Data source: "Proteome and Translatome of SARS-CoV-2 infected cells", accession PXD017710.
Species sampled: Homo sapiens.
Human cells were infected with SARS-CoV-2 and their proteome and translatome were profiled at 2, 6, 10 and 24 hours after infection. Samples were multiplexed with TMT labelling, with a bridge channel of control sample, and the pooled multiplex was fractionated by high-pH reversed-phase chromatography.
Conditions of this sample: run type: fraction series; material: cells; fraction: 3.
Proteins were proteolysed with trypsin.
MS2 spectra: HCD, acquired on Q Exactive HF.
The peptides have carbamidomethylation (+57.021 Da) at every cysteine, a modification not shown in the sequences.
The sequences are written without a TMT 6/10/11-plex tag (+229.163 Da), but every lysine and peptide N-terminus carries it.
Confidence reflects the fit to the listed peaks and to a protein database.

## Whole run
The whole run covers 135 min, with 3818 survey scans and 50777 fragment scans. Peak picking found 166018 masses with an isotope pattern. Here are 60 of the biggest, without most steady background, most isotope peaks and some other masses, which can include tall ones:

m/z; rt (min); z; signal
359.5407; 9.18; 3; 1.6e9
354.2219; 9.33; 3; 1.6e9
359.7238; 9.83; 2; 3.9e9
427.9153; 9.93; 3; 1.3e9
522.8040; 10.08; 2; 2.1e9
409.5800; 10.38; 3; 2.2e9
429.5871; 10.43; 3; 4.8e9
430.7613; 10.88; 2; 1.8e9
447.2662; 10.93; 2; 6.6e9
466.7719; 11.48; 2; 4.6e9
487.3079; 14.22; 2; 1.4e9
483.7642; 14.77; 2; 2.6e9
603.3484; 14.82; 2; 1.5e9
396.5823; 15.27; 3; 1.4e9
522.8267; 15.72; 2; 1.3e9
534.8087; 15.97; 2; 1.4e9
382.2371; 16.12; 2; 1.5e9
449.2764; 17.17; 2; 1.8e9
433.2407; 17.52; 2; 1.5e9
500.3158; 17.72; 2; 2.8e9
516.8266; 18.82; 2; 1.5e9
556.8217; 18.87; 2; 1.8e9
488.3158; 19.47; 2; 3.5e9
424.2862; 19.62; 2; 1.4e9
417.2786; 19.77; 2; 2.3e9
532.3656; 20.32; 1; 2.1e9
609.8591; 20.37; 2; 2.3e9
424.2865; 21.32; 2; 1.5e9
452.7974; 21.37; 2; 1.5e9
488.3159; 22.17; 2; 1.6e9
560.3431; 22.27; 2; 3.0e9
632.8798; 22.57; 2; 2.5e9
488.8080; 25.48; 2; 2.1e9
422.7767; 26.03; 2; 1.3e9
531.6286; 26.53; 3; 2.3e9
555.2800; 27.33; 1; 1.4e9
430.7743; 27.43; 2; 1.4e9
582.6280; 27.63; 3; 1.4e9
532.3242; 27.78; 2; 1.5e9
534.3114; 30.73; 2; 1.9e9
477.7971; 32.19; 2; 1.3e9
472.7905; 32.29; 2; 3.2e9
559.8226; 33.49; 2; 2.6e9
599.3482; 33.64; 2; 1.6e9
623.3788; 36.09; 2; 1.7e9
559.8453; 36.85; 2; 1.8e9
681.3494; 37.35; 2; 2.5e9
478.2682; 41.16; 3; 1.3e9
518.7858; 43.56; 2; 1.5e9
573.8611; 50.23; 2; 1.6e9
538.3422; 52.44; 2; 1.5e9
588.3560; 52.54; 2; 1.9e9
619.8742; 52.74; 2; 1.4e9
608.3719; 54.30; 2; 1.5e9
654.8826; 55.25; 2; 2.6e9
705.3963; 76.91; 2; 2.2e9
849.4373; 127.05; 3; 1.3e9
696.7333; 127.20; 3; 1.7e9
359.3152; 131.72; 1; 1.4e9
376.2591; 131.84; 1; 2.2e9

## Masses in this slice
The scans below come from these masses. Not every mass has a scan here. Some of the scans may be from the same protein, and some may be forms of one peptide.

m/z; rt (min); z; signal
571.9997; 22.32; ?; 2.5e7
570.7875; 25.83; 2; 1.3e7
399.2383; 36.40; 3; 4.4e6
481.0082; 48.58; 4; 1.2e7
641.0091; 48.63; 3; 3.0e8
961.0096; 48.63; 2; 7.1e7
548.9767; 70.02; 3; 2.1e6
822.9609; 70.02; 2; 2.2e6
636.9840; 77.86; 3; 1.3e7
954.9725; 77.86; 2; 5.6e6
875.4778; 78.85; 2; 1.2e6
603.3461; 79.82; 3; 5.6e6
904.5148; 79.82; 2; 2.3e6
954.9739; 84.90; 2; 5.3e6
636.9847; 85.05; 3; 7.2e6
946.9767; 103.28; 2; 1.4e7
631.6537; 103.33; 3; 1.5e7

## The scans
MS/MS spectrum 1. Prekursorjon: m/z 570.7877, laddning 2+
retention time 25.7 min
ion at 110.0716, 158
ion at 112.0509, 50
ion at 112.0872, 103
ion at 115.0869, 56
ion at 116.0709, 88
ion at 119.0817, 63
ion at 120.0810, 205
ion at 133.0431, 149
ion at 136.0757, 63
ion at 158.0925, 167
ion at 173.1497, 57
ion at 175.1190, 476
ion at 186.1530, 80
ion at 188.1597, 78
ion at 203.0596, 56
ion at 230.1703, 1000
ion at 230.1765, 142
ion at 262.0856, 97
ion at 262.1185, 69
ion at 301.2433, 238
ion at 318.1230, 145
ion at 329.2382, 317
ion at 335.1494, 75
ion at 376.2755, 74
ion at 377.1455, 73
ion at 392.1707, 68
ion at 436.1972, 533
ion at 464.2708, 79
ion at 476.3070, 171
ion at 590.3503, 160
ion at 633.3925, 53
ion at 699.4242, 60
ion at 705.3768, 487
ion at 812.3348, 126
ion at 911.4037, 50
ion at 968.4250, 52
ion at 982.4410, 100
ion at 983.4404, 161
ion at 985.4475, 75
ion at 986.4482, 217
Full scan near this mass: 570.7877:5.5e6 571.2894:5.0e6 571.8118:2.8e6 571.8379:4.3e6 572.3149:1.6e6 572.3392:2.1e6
Proposed peptide: VFNDTCR (almost certain, 99%)
From: Leucine-rich PPR motif-containing protein, mitochondrial (LRPPRC, P42704)
Annotation:
ion	m/z
imm R-17	112.0872
imm F	120.0810
imm C(cam)	133.0431
y1-17	158.0925
y1	175.1190
tag ion	230.1703
internal TC	262.0856
internal FN	262.1185
a1	301.2433
y2-17	318.1230
b1	329.2382
y2	335.1494
internal FND	377.1455
y3	436.1972
b2	476.3070
b3	590.3503
b4	705.3768
y6	812.3348

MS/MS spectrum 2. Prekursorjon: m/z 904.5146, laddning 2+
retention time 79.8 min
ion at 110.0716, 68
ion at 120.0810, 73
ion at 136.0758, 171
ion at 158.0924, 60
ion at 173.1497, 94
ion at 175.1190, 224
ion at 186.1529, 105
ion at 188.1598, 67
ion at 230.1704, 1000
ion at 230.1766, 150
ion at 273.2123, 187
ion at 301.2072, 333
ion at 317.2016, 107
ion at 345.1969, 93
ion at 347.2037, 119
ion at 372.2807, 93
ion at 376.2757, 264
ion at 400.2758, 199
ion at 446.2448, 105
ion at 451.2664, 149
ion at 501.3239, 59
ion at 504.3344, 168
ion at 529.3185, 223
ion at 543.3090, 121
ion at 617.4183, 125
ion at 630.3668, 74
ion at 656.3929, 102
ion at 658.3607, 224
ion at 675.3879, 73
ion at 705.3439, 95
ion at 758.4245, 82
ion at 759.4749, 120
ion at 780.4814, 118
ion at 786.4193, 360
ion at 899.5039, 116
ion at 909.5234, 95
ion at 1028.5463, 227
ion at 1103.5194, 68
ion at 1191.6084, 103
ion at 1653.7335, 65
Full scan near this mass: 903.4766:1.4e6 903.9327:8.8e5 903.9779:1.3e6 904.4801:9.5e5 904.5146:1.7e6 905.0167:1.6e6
Proposed peptide: AVEEQIEYLQK (almost certain, 99%)
From: E3 ubiquitin-protein ligase BRE1A (RNF20, Q5VTR2)
Annotation:
ion	m/z
imm Y	136.0758
tag ion	230.1704
a1	273.2123
b1	301.2072
a2	372.2807
y1	376.2757
b2	400.2758
a3	501.3239
y2	504.3344
b3	529.3185
y3	617.4183
a4	630.3668
b4	658.3607
a5	758.4245
y4	780.4814
b5	786.4193
b6	899.5039
y5	909.5234
b7	1028.5463
b8	1191.6084

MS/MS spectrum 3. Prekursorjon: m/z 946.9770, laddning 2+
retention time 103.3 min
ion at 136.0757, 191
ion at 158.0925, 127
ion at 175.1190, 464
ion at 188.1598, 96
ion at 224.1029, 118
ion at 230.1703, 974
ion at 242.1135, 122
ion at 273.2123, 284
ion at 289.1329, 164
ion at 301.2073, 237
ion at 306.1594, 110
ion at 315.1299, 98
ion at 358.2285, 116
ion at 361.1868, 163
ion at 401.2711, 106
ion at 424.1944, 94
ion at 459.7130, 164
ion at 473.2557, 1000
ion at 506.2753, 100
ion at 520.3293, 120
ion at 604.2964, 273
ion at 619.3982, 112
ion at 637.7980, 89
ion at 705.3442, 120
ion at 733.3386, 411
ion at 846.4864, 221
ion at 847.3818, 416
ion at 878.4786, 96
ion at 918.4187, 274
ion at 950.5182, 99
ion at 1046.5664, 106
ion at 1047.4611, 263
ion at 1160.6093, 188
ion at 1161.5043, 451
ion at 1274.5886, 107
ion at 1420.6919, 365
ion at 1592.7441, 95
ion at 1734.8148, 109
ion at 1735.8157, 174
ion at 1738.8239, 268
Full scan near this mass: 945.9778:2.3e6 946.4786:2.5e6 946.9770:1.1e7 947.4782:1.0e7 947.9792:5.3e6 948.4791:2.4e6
Proposed peptide: AGDMENAENILTVMR (almost certain, 99%)
From: Leucine-rich PPR motif-containing protein, mitochondrial (LRPPRC, P42704)
Annotation:
ion	m/z
y1-17	158.0925
y1	175.1190
tag ion	230.1703
a1	273.2123
y2-17	289.1329
b1	301.2073
y2	306.1594
internal ENA	315.1299
b2	358.2285
b3	473.2557
y4	506.2753
b4	604.2964
a5	705.3442
b5	733.3386
y7	846.4864
b6	847.3818
b7	918.4187
y9	1046.5664
b8	1047.4611
y10	1160.6093
b9	1161.5043
b10	1274.5886
y12	1420.6919
y14	1592.7441

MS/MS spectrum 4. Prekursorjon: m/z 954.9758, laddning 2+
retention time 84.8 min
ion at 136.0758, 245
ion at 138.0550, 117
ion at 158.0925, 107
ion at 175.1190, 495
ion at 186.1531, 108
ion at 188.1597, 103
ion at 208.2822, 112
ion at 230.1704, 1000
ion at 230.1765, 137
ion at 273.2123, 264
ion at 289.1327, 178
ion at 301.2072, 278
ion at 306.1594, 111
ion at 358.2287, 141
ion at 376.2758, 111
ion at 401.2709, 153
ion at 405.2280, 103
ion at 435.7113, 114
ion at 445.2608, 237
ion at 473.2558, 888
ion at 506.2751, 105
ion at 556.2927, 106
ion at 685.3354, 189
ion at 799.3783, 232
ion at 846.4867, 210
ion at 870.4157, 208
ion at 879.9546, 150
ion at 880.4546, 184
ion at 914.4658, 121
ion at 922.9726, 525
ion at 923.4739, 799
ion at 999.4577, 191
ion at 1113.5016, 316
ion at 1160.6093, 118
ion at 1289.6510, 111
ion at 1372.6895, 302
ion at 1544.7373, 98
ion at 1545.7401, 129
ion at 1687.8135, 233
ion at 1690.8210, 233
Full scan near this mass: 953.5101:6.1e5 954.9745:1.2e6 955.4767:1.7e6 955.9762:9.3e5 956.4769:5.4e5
Against scan 3, the neutral mass is about 16.00 Da heavier. Recurring here: that scan's b1, b2, b3, y1, y2, y4, y7 and y10.
Proposed peptide: AGDM[Oxidation]ENAENILTVMR (almost certain, 99%)
From: Leucine-rich PPR motif-containing protein, mitochondrial (LRPPRC, P42704)
Annotation:
ion	m/z
y1-17	158.0925
y1	175.1190
tag ion	230.1704
a1	273.2123
y2-17	289.1327
b1	301.2072
y2	306.1594
b2	358.2287
y3	405.2280
a3	445.2608
b3	473.2558
y4	506.2751
b4-64	556.2927
b5-64	685.3354
b6-64	799.3783
y7	846.4867
b7-64	870.4157
parent-64^2	922.9726
parent-64^2 iso1	923.4739
b8-64	999.4577
b9-64	1113.5016
y10	1160.6093
y11	1289.6510
y12-64	1372.6895
y14-64	1544.7373
y14-64 iso1	1545.7401

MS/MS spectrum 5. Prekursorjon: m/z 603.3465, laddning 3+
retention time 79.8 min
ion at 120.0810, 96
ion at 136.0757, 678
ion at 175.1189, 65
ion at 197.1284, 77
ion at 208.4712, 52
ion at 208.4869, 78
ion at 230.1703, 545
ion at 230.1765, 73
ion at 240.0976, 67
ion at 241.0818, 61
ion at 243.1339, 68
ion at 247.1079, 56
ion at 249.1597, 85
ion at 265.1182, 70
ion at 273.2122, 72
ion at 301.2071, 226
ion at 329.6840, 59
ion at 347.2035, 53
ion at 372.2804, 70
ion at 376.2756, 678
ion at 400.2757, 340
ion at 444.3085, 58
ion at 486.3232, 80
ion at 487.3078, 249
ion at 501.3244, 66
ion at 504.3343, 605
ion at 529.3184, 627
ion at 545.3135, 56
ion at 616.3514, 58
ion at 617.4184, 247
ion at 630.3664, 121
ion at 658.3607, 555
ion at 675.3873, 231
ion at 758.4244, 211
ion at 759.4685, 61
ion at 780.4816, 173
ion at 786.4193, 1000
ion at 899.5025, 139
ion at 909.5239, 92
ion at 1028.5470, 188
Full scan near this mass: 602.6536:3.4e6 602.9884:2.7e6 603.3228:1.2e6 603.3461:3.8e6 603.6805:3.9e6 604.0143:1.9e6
Same neutral mass as scan 2, at another charge and at about the same time. Shared peaks include scan 2's b5, b6, b7, y1, y2, y3, y4 and y5.
Proposed peptide: AVEEQIEYLQK (almost certain, 99%)
From: E3 ubiquitin-protein ligase BRE1A (RNF20, Q5VTR2)
Annotation:
ion	m/z
imm Y	136.0757
tag ion	230.1703
internal IE	243.1339
a1	273.2122
b1	301.2071
a2	372.2804
y1	376.2756
b2	400.2757
y2-18	486.3232
y2-17	487.3078
a3	501.3244
y2	504.3343
b3	529.3184
y3	617.4184
a4	630.3664
b4	658.3607
a5	758.4244
y4	780.4816
b5	786.4193
b6	899.5025
y5	909.5239
b7	1028.5470

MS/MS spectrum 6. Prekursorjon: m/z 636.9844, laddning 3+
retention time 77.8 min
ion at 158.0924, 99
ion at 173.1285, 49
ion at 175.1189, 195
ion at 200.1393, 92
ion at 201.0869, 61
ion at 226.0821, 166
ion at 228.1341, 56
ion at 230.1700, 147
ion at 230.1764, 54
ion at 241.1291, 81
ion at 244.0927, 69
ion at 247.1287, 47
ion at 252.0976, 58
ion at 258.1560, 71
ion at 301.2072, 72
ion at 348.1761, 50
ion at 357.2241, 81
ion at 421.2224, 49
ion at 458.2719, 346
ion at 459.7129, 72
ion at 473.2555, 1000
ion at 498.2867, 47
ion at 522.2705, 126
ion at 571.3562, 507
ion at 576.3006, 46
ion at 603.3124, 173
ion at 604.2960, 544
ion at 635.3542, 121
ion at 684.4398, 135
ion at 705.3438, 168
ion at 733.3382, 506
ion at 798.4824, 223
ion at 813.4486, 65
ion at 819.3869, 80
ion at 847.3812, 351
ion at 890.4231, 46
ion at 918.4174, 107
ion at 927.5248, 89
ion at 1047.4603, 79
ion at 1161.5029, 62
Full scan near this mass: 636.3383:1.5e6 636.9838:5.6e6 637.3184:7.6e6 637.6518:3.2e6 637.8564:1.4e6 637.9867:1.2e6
Same neutral mass as scan 4, in a different charge state, but 7 min earlier. A modification may sit on another residue here, which would move the fragments between the two sites. Shared peaks include that scan's b1, b3 and y1.
Proposed peptide: AGDMENAENILTVM[Oxidation]R (almost certain, 99%)
From: Leucine-rich PPR motif-containing protein, mitochondrial (LRPPRC, P42704)
Annotation:
ion	m/z
y1-17	158.0924
y1	175.1189
internal NI-28	200.1393
internal AE	201.0869
internal EN-18	226.0821
internal NI	228.1341
tag ion	230.1700
internal EN	244.0927
y2-64	258.1560
b1	301.2072
y3-64	357.2241
y3	421.2224
y4-64	458.2719
b3	473.2555
y4	522.2705
y5-64	571.3562
a4	576.3006
b4	604.2960
y5	635.3542
y6-64	684.4398
a5	705.3438
b5	733.3382
y7-64	798.4824
a6	819.3869
b6	847.3812
a7	890.4231
b7	918.4174
y8-64	927.5248
b8	1047.4603
b9	1161.5029

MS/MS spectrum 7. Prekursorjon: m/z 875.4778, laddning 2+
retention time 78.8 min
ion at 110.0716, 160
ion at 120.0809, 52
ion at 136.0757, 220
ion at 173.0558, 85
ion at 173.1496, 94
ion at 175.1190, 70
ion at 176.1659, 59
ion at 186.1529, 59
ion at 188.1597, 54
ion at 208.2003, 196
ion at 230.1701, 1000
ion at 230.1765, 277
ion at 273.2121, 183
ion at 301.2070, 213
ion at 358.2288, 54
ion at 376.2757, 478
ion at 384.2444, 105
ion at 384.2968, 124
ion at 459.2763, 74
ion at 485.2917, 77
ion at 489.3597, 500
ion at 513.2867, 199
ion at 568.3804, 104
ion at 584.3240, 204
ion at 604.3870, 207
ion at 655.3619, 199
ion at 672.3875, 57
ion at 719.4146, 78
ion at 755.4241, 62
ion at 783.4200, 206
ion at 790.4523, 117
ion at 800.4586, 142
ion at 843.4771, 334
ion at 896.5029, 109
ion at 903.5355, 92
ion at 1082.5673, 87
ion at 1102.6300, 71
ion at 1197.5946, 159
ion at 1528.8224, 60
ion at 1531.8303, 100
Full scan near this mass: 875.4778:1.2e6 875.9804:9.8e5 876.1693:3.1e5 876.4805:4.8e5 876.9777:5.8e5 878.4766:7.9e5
Proposed peptide: AM[Oxidation]EAAQLADDLK (almost certain, 99%)
From: E3 ubiquitin-protein ligase BRE1A (RNF20, Q5VTR2)
Annotation:
ion	m/z
tag ion	230.1701
a1	273.2121
b1	301.2070
y1	376.2757
b2-64	384.2444
y2	489.3597
b3-64	513.2867
b4-64	584.3240
y3	604.3870
b5-64	655.3619
y4	719.4146
b6-64	783.4200
y5	790.4523
parent-64^2	843.4771
b7-64	896.5029
y6	903.5355
b9-64	1082.5673
y8	1102.6300
b10-64	1197.5946

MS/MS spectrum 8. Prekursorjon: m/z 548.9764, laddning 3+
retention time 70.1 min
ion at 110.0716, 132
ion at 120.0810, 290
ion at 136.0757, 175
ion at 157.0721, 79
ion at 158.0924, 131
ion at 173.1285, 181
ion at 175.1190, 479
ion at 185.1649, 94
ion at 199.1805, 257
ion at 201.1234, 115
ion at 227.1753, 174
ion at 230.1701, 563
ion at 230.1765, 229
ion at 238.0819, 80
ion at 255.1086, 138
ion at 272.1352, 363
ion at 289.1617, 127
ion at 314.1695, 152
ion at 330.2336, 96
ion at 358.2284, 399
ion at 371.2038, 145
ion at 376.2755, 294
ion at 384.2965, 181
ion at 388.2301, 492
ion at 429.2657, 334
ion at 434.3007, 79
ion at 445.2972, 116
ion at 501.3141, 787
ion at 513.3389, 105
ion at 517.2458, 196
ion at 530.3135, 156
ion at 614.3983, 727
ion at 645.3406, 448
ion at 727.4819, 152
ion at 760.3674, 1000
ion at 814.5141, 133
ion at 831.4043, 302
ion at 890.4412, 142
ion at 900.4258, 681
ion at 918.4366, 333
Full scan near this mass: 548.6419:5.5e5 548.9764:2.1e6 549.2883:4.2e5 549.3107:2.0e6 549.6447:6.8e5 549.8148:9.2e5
Proposed peptide: QATDDASLLIVNR (almost certain, 99%)
From: E3 ubiquitin-protein ligase BRE1A (RNF20, Q5VTR2)
Annotation:
ion	m/z
y1-17	158.0924
internal SL-28	173.1285
y1	175.1190
internal LL-28	199.1805
internal SL	201.1234
internal LL	227.1753
tag ion	230.1701
y2-17	272.1352
y2	289.1617
a1	330.2336
b1	358.2284
y3-17	371.2038
y3	388.2301
b2	429.2657
y4	501.3141
b3	530.3135
y5	614.3983
b4	645.3406
y6	727.4819
b5	760.3674
y7	814.5141
b6	831.4043
a7	890.4412
b7-18	900.4258
b7	918.4366

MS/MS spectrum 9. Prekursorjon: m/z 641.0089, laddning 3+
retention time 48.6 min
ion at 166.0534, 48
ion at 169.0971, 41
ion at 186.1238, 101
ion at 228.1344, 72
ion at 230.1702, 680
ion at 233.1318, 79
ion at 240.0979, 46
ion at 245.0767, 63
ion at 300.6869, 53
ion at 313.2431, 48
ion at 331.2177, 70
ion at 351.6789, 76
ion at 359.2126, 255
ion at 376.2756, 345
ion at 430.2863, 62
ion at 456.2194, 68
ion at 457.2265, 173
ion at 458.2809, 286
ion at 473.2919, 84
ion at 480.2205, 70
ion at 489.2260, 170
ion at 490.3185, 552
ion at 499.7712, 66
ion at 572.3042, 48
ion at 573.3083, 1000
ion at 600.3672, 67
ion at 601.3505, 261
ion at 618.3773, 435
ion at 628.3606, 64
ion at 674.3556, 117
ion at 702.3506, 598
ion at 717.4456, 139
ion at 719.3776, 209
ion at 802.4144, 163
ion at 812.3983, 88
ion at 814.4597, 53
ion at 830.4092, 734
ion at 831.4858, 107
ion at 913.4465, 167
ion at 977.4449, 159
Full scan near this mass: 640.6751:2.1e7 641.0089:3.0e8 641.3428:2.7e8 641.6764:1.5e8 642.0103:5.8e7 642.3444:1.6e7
Proposed peptide: EVDEQM[Oxidation]LNVQNK (almost certain, 99%)
From: Tubulin beta-4B chain (TUBB4B, P68371) (or a close relative)
Annotation:
ion	m/z
internal LN	228.1344
tag ion	230.1702
internal DE	245.0767
a1	331.2177
b1	359.2126
y1	376.2756
a2	430.2863
internal NVQN	456.2194
b2	458.2809
y2-17	473.2919
y2	490.3185
b3	573.3083
y3-18	600.3672
y3-17	601.3505
y3	618.3773
a4	674.3556
b4	702.3506
y4	717.4456
a5	802.4144
b5-18	812.3983
y5-17	814.4597
b5	830.4092
y5	831.4858
b6-64	913.4465
b6	977.4449

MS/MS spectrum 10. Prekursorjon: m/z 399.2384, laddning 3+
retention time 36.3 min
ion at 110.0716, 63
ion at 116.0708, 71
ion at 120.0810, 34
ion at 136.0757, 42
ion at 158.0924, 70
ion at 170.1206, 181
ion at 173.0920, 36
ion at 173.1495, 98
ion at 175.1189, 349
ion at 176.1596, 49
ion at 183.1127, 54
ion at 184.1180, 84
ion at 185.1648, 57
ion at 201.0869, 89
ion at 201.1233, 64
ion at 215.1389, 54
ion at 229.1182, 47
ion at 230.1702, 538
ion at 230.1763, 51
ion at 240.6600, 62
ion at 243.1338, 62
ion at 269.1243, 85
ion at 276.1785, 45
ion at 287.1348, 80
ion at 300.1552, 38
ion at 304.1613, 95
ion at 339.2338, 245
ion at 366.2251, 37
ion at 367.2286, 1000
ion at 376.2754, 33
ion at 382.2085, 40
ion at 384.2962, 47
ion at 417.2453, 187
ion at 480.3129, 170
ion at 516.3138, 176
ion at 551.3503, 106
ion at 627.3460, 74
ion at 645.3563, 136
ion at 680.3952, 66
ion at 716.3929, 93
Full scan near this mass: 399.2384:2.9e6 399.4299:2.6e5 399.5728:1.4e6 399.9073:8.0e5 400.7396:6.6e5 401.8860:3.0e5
Proposed peptide: HLAEVLER (almost certain, 99%)
From: E3 ubiquitin-protein ligase BRE1A (RNF20, Q5VTR2)
Annotation:
ion	m/z
imm H	110.0716
y1-17	158.0924
internal AE-28	173.0920
y1	175.1189
b1^2	184.1180
internal AE	201.0869
internal EV-28	201.1233
internal LE-28	215.1389
internal EV	229.1182
tag ion	230.1702
b2^2	240.6600
internal LE	243.1338
b3^2	276.1785
y2-17	287.1348
internal AEV	300.1552
y2	304.1613
a1	339.2338
b1	367.2286
y3	417.2453
b2	480.3129
y4	516.3138
b3	551.3503
y5-18	627.3460
y5	645.3563
b4	680.3952
y6	716.3929

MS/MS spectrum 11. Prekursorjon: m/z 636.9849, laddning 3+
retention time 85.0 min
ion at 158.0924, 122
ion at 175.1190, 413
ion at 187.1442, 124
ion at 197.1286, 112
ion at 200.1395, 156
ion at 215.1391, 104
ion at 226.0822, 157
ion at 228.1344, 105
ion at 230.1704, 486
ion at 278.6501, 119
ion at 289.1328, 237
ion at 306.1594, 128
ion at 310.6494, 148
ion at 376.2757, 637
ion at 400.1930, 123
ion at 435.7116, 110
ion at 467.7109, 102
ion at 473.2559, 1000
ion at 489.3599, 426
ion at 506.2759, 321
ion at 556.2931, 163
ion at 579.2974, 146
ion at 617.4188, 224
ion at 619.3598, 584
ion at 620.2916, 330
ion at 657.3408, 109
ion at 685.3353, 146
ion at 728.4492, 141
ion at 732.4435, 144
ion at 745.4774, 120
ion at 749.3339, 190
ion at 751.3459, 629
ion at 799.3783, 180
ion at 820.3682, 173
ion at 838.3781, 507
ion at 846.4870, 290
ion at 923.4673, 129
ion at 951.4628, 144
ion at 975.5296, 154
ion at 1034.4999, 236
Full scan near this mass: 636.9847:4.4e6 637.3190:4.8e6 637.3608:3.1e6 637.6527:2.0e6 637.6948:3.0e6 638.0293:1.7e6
Same neutral mass as scan 4, in a different charge state and at about the same time. Shared peaks include scan 4's b3, y1, y2, y4 and y7.
Proposed peptide: AGDM[Oxidation]ENAENILTVMR (almost certain, 98%)
From: Leucine-rich PPR motif-containing protein, mitochondrial (LRPPRC, P42704)
Annotation:
ion	m/z
y1-17	158.0924
y1	175.1190
tag ion	230.1704
y2-17	289.1328
y2	306.1594
b3	473.2559
y4	506.2759
b4-64	556.2931
y5	619.3598
b4	620.2916
b5-64	685.3353
y6	732.4435
b5	749.3339
b6-64	799.3783
y7	846.4870
y8	975.5296

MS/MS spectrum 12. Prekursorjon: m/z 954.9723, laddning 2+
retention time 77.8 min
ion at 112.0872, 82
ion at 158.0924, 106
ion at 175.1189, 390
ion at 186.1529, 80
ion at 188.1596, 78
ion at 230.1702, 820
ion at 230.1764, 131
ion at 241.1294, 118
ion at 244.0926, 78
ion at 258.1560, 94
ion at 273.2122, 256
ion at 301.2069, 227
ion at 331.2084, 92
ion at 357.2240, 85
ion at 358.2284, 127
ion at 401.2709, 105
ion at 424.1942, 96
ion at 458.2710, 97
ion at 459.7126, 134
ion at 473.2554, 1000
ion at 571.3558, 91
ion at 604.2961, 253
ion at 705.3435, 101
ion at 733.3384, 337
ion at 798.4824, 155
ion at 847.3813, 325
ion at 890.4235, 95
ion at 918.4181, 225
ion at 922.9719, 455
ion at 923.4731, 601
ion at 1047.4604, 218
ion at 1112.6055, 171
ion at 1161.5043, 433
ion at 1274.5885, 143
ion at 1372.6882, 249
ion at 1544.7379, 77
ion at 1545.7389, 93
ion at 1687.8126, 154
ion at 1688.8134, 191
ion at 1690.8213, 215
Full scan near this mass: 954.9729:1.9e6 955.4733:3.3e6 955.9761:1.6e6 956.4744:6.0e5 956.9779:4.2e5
The same neutral mass as scan 6, at another charge and at about the same time. Shared peaks include scan 6's b3, b4, b5, b6, b7, b8, b9 and y1.
Proposed peptide: AGDMENAENILTVM[Oxidation]R (almost certain, 99%)
From: Leucine-rich PPR motif-containing protein, mitochondrial (LRPPRC, P42704)
Annotation:
ion	m/z
imm R-17	112.0872
y1-17	158.0924
y1	175.1189
tag ion	230.1702
internal EN	244.0926
y2-64	258.1560
a1	273.2122
b1	301.2069
y3-64	357.2240
b2	358.2284
y4-64	458.2710
b3	473.2554
y5-64	571.3558
b4	604.2961
a5	705.3435
b5	733.3384
y7-64	798.4824
b6	847.3813
a7	890.4235
b7	918.4181
parent-64^2	922.9719
parent-64^2 iso1	923.4731
b8	1047.4604
y10-64	1112.6055
b9	1161.5043
b10	1274.5885
y12-64	1372.6882
y14-64	1544.7379
y14-64 iso1	1545.7389

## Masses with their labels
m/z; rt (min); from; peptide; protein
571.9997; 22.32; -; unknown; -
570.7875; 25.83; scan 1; VFNDTCR; LRPPRC
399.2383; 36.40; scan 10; HLAEVLER; RNF20
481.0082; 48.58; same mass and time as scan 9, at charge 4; EVDEQM[Oxidation]LNVQNK; TUBB4B (or a close relative)
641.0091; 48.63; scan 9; EVDEQM[Oxidation]LNVQNK; TUBB4B (or a close relative)
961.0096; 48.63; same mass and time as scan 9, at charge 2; EVDEQM[Oxidation]LNVQNK; TUBB4B (or a close relative)
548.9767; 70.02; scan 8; QATDDASLLIVNR; RNF20
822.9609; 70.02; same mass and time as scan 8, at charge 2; QATDDASLLIVNR; RNF20
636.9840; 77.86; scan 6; AGDMENAENILTVM[Oxidation]R; LRPPRC
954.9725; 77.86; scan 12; AGDMENAENILTVM[Oxidation]R; LRPPRC
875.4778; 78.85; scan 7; AM[Oxidation]EAAQLADDLK; RNF20
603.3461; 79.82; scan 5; AVEEQIEYLQK; RNF20
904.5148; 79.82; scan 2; AVEEQIEYLQK; RNF20
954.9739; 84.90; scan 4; AGDM[Oxidation]ENAENILTVMR; LRPPRC
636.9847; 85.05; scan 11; AGDM[Oxidation]ENAENILTVMR; LRPPRC
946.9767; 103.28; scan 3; AGDMENAENILTVMR; LRPPRC
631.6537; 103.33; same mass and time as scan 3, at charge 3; AGDMENAENILTVMR; LRPPRC

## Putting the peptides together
- Scans 1, 3, 4, 6, 11 and 12: 2 peptides of Leucine-rich PPR motif-containing protein, mitochondrial (LRPPRC, P42704). These scans cover residues 108-114 and 245-259 of its 1394 residues.
- Scans 2, 5, 7, 8 and 10: 4 peptides of E3 ubiquitin-protein ligase BRE1A (RNF20, Q5VTR2). These scans cover residues 83-95, 291-298, 706-716 and 837-848 of its 975 residues.